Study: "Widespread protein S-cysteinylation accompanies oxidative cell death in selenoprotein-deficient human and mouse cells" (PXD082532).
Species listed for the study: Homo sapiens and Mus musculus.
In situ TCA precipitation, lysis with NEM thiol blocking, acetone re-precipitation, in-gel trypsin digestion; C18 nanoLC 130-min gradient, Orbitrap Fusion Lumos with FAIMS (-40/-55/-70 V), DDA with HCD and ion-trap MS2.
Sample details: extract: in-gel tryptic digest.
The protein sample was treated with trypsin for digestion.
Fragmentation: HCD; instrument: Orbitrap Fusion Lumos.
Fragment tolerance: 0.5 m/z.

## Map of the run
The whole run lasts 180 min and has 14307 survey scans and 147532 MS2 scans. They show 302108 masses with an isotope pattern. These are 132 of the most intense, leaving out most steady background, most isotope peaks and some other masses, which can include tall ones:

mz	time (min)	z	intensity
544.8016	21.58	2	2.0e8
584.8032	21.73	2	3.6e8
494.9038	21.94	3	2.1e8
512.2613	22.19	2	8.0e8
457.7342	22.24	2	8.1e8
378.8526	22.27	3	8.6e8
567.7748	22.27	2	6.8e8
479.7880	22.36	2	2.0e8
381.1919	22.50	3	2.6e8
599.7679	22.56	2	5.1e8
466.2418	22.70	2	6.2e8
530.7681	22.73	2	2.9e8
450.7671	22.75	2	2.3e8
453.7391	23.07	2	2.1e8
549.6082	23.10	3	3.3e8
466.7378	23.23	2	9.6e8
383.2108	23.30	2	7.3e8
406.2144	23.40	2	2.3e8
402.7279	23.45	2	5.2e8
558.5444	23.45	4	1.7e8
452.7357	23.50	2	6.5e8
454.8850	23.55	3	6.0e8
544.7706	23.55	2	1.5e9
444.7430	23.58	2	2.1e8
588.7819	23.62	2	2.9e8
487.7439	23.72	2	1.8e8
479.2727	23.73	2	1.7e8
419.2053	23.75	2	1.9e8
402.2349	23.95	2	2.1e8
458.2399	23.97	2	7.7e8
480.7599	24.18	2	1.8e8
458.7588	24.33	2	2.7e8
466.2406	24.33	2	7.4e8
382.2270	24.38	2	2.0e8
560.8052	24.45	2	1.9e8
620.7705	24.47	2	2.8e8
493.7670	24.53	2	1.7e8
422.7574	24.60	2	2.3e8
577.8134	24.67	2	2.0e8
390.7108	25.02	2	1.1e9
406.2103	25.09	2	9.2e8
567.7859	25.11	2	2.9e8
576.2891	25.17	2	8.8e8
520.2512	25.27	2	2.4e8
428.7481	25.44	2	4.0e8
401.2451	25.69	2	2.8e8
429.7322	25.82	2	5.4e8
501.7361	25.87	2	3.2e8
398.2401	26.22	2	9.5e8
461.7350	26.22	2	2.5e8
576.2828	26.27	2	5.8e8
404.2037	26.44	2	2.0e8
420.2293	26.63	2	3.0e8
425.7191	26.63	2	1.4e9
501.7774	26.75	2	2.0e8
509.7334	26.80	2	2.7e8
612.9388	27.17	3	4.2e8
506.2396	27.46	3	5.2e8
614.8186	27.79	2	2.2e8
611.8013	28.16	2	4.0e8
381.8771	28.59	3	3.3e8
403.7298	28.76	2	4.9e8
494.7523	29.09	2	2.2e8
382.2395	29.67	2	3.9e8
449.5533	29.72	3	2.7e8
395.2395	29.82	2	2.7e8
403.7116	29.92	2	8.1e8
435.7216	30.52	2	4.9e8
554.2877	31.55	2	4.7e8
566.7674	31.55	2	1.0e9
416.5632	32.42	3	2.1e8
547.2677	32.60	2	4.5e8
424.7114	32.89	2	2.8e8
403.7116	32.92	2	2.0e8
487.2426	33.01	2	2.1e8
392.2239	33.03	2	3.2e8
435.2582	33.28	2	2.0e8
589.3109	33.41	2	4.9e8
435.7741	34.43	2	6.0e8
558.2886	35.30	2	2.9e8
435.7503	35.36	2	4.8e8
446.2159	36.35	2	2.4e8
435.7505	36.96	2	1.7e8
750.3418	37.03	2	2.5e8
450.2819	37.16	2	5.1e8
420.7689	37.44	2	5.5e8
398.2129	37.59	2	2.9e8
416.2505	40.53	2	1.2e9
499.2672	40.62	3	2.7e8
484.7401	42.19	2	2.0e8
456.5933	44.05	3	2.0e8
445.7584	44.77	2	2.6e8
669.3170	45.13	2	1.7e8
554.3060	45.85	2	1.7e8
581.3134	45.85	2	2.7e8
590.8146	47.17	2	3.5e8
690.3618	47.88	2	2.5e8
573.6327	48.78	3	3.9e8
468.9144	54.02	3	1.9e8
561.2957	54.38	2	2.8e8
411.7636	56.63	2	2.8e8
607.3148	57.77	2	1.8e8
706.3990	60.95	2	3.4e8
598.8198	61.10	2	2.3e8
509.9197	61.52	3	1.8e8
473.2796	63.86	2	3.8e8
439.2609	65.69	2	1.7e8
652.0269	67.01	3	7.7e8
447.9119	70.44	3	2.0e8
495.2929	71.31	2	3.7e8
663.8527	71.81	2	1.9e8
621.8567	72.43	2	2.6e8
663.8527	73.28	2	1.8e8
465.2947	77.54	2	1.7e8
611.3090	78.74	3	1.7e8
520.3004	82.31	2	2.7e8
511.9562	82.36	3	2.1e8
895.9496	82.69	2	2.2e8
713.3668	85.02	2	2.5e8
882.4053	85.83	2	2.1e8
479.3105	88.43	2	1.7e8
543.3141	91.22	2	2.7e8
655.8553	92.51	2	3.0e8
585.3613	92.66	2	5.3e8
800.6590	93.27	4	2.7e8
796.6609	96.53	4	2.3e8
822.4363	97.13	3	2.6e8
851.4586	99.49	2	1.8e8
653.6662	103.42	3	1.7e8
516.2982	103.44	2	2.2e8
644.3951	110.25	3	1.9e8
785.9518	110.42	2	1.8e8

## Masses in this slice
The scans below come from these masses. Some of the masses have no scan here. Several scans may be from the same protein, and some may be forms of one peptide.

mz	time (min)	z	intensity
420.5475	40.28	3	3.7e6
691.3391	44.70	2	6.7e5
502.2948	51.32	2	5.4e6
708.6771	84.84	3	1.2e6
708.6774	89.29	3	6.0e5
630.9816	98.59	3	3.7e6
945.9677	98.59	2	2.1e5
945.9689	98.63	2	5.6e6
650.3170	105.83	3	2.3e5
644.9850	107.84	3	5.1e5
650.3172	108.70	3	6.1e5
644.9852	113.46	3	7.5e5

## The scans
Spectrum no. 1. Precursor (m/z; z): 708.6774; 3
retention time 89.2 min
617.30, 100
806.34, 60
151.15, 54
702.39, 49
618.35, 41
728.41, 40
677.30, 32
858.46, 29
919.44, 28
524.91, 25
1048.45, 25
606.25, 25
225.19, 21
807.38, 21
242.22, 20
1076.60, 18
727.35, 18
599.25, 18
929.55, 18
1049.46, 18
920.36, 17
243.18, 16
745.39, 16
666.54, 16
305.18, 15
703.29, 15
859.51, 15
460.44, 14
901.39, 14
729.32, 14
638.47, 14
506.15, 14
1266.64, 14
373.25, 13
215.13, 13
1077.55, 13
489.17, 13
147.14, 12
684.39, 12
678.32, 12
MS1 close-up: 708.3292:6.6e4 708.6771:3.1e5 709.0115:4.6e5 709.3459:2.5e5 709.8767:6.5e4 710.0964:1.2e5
Annotated peaks: [(147.14, "y1"), (215.13, "a2"), (225.19, "b2-H2O"), (305.18, "y3"), (373.25, "y7²⁺"), (460.44, "b8²⁺"), (524.91, "b9²⁺"), (599.25, "y6-H2O"), (606.25, "b5"), (617.30, "y6"), (618.35, "y6 M+1"), (677.30, "b6"), (678.32, "b6 M+1"), (702.39, "precursor-H2O³⁺"), (727.35, "y7-H2O"), (728.41, "y7-NH3"), (729.32, "y7-NH3 M+1"), (745.39, "y7"), (806.34, "b7"), (807.38, "b7 M+1"), (858.46, "y8"), (859.51, "y8 M+1"), (901.39, "b8-H2O or b16-H2O²⁺"), (919.44, "b8"), (920.36, "b8 M+1"), (929.55, "y9"), (1048.45, "b9"), (1049.46, "b9 M+1"), (1076.60, "y10"), (1077.55, "y10 M+1"), (1266.64, "b11")]
What it could be:
1) [+42.0106]-VTTM[+15.9949]DAELEFAIQPNTTGK, probability 0.80
2) none of these, probability 0.20
Source protein: Moesin (MSN, P26038, Homo sapiens) (or a close relative), if the peptide is right

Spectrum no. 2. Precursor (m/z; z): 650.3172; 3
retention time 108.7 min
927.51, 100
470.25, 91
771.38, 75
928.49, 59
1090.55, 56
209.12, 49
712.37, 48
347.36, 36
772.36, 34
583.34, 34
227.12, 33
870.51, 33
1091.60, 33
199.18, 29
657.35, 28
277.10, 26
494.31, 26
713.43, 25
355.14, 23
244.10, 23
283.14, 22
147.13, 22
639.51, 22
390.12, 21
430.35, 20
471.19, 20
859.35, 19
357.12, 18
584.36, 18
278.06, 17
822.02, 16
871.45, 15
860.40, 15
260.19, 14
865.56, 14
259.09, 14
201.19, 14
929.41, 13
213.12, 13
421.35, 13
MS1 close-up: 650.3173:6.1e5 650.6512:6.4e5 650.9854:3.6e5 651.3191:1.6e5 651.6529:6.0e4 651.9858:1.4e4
Annotated peaks: [(147.13, "y1"), (199.18, "a2"), (209.12, "b2-H2O"), (227.12, "b2"), (260.19, "y2"), (347.36, "y3"), (355.14, "b3"), (430.35, "b7²⁺"), (470.25, "b4"), (471.19, "b4 M+1"), (494.31, "y4"), (583.34, "b5"), (657.35, "y5"), (712.37, "b6"), (713.43, "b6 M+1"), (771.38, "y6"), (772.36, "y6 M+1"), (859.35, "b7"), (870.51, "y7"), (871.45, "y7 M+1"), (927.51, "y8"), (928.49, "y8 M+1"), (1090.55, "y9"), (1091.60, "y9 M+1")]
What it could be:
1) [+42.0106]-IAQDLEM[+15.9949]YGVNYFSIK, probability 0.85
2) none of these, probability 0.15
Source protein: Moesin (MSN, P26038, Homo sapiens)

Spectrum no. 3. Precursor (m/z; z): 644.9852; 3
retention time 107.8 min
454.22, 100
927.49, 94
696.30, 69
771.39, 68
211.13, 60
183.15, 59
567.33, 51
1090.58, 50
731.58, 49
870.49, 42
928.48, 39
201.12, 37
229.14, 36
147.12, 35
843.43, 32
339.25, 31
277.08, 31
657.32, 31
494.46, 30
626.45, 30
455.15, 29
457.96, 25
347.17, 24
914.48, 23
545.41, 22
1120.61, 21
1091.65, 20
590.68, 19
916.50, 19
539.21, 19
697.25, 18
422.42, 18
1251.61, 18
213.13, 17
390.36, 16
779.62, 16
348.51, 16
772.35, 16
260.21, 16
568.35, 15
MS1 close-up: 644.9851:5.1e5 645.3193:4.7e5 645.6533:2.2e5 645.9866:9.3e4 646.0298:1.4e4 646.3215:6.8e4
Compared with scan 2, the neutral mass is about 16.00 Da lighter. Recurring here: that scan's y1, y2, y3, y5, y6, y7, y8 and y9. Moved by the same mass: scan 2's b2 to 211.13, b3 to 339.25, b4 to 454.22, b5 to 567.33, b6 to 696.30.
Annotated peaks: [(147.12, "y1"), (183.15, "a2"), (211.13, "b2"), (260.21, "y2"), (339.25, "b3"), (347.17, "y3"), (422.42, "b7²⁺"), (454.22, "b4"), (455.15, "b4 M+1"), (567.33, "b5"), (568.35, "b5 M+1"), (657.32, "y5"), (696.30, "b6"), (697.25, "b6 M+1"), (771.39, "y6"), (772.35, "y6 M+1"), (843.43, "b7"), (870.49, "y7"), (927.49, "y8"), (928.48, "y8 M+1"), (1090.58, "y9"), (1091.65, "y9 M+1")]
What it could be:
1) [+26.0157]-IAQDLEM[+15.9949]YGVNYFSIK, probability 0.90
Source protein: Moesin (MSN, P26038, Homo sapiens)

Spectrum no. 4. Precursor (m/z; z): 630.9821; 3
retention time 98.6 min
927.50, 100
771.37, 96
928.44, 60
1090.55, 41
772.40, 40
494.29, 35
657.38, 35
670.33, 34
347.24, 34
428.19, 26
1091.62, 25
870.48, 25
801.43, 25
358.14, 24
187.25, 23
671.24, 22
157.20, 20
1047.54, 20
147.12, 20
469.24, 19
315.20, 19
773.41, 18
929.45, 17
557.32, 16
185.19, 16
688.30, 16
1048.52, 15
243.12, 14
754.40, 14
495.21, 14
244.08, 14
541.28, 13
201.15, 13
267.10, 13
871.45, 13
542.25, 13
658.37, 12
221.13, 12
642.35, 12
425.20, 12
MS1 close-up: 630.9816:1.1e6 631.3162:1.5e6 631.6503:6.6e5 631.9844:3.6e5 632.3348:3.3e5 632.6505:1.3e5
Relative to scan 3, the neutral mass is about 42.01 Da lighter. The peaks in common include scan 3's y1, y3, y5, y6, y7, y8 and y9. Shifted by that mass: scan 3's b7 to 801.43.
Annotated peaks: [(147.12, "y1"), (157.20, "a2 or b3²⁺"), (185.19, "b2"), (243.12, "y2-NH3"), (347.24, "y3"), (428.19, "b4"), (494.29, "y4"), (495.21, "y4 M+1"), (541.28, "b5"), (642.35, "a6"), (657.38, "y5"), (658.37, "y5 M+1"), (670.33, "b6"), (754.40, "y6-NH3"), (771.37, "y6"), (772.40, "y6 M+1"), (801.43, "b7"), (870.48, "y7"), (871.45, "y7 M+1"), (927.50, "y8"), (928.44, "y8 M+1"), (1090.55, "y9"), (1091.62, "y9 M+1")]
What it could be:
1) IAQDLEMYGVNYFSIK, probability 0.99
Source protein: Moesin (MSN, P26038, Homo sapiens)

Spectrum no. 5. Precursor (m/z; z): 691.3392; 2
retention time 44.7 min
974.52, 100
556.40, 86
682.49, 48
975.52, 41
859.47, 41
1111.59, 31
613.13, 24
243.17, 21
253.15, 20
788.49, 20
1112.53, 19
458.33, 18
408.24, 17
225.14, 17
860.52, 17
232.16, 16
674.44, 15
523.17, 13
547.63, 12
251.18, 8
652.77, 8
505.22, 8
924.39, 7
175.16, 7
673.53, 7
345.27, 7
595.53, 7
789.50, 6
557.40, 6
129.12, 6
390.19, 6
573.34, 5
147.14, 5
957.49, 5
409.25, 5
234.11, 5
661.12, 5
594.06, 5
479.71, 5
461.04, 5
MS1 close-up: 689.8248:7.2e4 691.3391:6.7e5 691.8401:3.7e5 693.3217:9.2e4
Annotated peaks: none
What it could be: unassigned

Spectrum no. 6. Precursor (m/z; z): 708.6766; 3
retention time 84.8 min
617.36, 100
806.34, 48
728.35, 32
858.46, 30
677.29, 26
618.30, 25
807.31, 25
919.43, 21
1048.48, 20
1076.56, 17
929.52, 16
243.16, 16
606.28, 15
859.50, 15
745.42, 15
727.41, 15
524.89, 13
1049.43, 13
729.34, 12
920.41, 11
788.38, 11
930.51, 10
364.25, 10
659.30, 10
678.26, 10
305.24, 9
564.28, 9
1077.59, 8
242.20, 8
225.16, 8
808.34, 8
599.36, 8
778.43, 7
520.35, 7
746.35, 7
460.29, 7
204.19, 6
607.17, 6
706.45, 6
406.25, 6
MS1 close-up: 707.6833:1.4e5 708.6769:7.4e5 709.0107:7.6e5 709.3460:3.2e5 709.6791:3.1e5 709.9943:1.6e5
Annotated peaks: [(204.19, "y2"), (225.16, "b2-H2O"), (243.16, "b2"), (305.24, "y3"), (406.25, "y4"), (460.29, "b8²⁺"), (520.35, "y5"), (524.89, "b9²⁺"), (599.36, "y6-H2O"), (606.28, "b5"), (607.17, "b5 M+1"), (617.36, "y6"), (618.30, "y6 M+1"), (659.30, "b6-H2O"), (677.29, "b6"), (678.26, "b6 M+1"), (727.41, "y7-H2O"), (728.35, "y7-NH3"), (729.34, "y7-NH3 M+1"), (745.42, "y7"), (746.35, "y7 M+1"), (778.43, "a7"), (788.38, "b7-H2O"), (806.34, "b7"), (807.31, "b7 M+1"), (858.46, "y8"), (859.50, "y8 M+1"), (919.43, "b8"), (920.41, "b8 M+1"), (929.52, "y9"), (930.51, "y9 M+1"), (1048.48, "b9"), (1049.43, "b9 M+1"), (1076.56, "y10"), (1077.59, "y10 M+1")]
What it could be:
1) [+42.0106]-VTTM[+15.9949]DAELEFAIQPNTTGK, probability 0.90
Source protein: Moesin (MSN, P26038, Homo sapiens) (or a close relative)

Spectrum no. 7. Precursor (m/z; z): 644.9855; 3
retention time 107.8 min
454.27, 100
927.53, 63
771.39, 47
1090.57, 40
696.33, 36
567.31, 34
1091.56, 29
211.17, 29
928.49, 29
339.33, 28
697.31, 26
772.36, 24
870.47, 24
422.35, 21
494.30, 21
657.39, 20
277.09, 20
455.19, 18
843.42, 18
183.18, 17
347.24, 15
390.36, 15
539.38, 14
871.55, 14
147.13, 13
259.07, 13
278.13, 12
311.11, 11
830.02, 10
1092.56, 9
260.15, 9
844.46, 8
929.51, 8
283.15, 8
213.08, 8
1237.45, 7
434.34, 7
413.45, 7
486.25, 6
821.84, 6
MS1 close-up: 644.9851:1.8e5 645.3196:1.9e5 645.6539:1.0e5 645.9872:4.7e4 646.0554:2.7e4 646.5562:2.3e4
Same precursor as scan 3 and at about the same time. Recurring here: scan 3's b7²⁺, y1, y3, y5, y6, y7, y8 and y9.
Annotated peaks: [(147.13, "y1"), (183.18, "a2"), (211.17, "b2"), (339.33, "b3"), (347.24, "y3"), (422.35, "b7²⁺"), (454.27, "b4"), (455.19, "b4 M+1"), (494.30, "y4"), (539.38, "a5"), (567.31, "b5"), (657.39, "y5"), (696.33, "b6"), (771.39, "y6"), (772.36, "y6 M+1"), (843.42, "b7"), (844.46, "b7 M+1"), (870.47, "y7"), (871.55, "y7 M+1"), (927.53, "y8"), (928.49, "y8 M+1"), (1090.57, "y9"), (1091.56, "y9 M+1"), (1237.45, "y10")]
What it could be:
1) [+26.0157]-IAQDLEM[+15.9949]YGVNYFSIK, probability 0.90
Source protein: Moesin (MSN, P26038, Homo sapiens)

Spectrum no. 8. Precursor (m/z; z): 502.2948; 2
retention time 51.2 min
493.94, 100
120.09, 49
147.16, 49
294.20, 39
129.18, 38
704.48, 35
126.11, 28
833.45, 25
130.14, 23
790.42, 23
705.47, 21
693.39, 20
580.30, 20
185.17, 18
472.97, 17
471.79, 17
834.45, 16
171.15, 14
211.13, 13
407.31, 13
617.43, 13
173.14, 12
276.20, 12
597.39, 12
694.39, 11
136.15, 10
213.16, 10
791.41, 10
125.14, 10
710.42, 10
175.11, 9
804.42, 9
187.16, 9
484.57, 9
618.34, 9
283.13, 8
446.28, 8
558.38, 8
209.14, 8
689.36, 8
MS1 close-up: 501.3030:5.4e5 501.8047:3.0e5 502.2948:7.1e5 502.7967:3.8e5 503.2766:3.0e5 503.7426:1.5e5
Annotated peaks: [(120.09, "immonium F"), (129.18, "y1-H2O"), (147.16, "y1"), (171.15, "b1"), (276.20, "y2-H2O"), (283.13, "b2-NH3"), (294.20, "y2"), (407.31, "y3"), (580.30, "b5-NH3"), (597.39, "b5"), (617.43, "y5"), (693.39, "b6-NH3"), (694.39, "b6-NH3 M+1"), (704.48, "y6"), (710.42, "b6"), (833.45, "y7"), (834.45, "y7 M+1")]
What it could be:
1) [+42.0106]-KESPLLFK, probability 0.90
Source protein: Moesin (MSN, P26038, Homo sapiens)

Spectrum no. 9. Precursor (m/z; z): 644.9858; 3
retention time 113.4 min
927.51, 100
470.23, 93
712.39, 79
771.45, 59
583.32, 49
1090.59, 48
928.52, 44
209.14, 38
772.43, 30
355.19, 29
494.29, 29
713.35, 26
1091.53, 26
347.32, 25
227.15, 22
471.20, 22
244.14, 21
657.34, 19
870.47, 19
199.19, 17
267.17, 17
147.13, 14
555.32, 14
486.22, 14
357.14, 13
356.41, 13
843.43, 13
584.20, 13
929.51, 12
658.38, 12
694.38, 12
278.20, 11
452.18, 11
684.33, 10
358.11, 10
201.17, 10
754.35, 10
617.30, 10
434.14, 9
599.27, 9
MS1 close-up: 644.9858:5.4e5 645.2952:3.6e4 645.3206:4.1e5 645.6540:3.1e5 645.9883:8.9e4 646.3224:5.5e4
Relative to scan 2, this peptide measures about 15.99 Da lighter. Recurring here: scan 2's y1, y3, y4, y5, y6, y7, y8 and y9. Shifted by that mass: scan 2's b7 to 843.43.
Annotated peaks: [(147.13, "y1"), (199.19, "a2"), (209.14, "b2-H2O"), (227.15, "b2"), (347.32, "y3"), (355.19, "b3"), (452.18, "b4-H2O"), (470.23, "b4"), (471.20, "b4 M+1"), (494.29, "y4"), (555.32, "a5"), (583.32, "b5"), (584.20, "b5 M+1"), (657.34, "y5"), (684.33, "a6"), (694.38, "b6-H2O"), (712.39, "b6"), (713.35, "b6 M+1"), (754.35, "y6-NH3"), (771.45, "y6"), (772.43, "y6 M+1"), (843.43, "b7"), (870.47, "y7"), (927.51, "y8"), (928.52, "y8 M+1"), (1090.59, "y9"), (1091.53, "y9 M+1")]
What it could be:
1) [+42.0106]-IAQDLEMYGVNYFSIK, probability 0.90
Source protein: Moesin (MSN, P26038, Homo sapiens)

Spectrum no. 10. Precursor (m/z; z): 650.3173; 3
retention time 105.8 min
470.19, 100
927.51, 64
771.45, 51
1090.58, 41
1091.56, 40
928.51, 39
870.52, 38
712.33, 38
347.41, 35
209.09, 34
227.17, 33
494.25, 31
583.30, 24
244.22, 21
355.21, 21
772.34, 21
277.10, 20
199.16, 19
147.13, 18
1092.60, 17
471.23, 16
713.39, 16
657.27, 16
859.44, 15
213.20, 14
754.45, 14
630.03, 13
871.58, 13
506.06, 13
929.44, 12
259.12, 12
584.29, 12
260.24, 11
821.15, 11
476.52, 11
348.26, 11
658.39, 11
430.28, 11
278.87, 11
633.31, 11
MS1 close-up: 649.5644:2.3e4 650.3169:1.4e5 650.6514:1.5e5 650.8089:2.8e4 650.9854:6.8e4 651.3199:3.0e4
The same precursor as scan 2, but 3 min earlier. The peaks in common include that scan's y2, y3, y4, y5, y6, y7, y8 and y9.
Annotated peaks: [(147.13, "y1"), (199.16, "a2"), (209.09, "b2-H2O"), (227.17, "b2"), (260.24, "y2"), (347.41, "y3"), (355.21, "b3"), (430.28, "b7²⁺"), (470.19, "b4"), (471.23, "b4 M+1"), (494.25, "y4"), (583.30, "b5"), (584.29, "b5 M+1"), (657.27, "y5"), (712.33, "b6"), (713.39, "b6 M+1"), (754.45, "y6-NH3"), (771.45, "y6"), (772.34, "y6 M+1"), (859.44, "b7"), (870.52, "y7"), (871.58, "y7 M+1"), (927.51, "y8"), (928.51, "y8 M+1"), (1090.58, "y9")]
What it could be:
1) [+42.0106]-IAQDLEM[+15.9949]YGVNYFSIK, probability 0.85
2) none of these, probability 0.15
Source protein: Moesin (MSN, P26038, Homo sapiens)

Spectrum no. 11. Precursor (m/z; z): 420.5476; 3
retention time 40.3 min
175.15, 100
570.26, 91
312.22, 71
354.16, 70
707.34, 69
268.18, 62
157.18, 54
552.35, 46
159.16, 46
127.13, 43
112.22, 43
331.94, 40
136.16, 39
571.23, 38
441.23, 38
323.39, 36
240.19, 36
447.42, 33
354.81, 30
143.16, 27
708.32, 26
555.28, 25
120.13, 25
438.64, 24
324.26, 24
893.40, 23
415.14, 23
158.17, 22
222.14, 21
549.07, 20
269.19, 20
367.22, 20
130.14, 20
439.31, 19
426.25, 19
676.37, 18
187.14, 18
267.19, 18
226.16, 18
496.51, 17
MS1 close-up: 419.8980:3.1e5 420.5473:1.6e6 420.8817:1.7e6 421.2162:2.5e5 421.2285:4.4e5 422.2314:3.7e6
Annotated peaks: [(112.22, "a1"), (159.16, "immonium W"), (175.15, "y1"), (240.19, "a2"), (268.18, "b2"), (312.22, "y2"), (354.16, "y5²⁺"), (367.22, "b3"), (441.23, "y3"), (447.42, "y6²⁺"), (570.26, "y4"), (571.23, "y4 M+1"), (707.34, "y5"), (708.32, "y5 M+1"), (893.40, "y6")]
What it could be:
1) [+26.0157]-IQVWHEEHR, probability 0.90
Source protein: Moesin (MSN, P26038, Homo sapiens)

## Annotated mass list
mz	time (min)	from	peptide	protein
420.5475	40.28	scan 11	[+26.0157]-IQVWHEEHR	MSN
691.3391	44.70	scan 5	unassigned	-
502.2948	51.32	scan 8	[+42.0106]-KESPLLFK	MSN
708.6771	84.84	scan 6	[+42.0106]-VTTM[+15.9949]DAELEFAIQPNTTGK	MSN (or a close relative)
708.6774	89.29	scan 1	[+42.0106]-VTTM[+15.9949]DAELEFAIQPNTTGK (uncertain)	MSN (or a close relative), if the peptide is right
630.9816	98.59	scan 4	IAQDLEMYGVNYFSIK	MSN
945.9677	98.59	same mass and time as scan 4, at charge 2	IAQDLEMYGVNYFSIK	MSN
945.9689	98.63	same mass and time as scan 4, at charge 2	IAQDLEMYGVNYFSIK	MSN
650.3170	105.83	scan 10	[+42.0106]-IAQDLEM[+15.9949]YGVNYFSIK	MSN
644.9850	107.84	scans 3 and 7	[+26.0157]-IAQDLEM[+15.9949]YGVNYFSIK	MSN
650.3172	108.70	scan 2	[+42.0106]-IAQDLEM[+15.9949]YGVNYFSIK	MSN
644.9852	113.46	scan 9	[+42.0106]-IAQDLEMYGVNYFSIK	MSN

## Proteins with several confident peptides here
- Scans 2, 3, 4, 6, 7, 8, 9, 10 and 11: 4 peptides of Moesin (MSN, P26038, Homo sapiens). These scans cover residues 9-27, 72-79, 172-180 and 194-209 of its 577 residues. 1 of the peptides could also come from a close relative. Scan 1 may belong here too.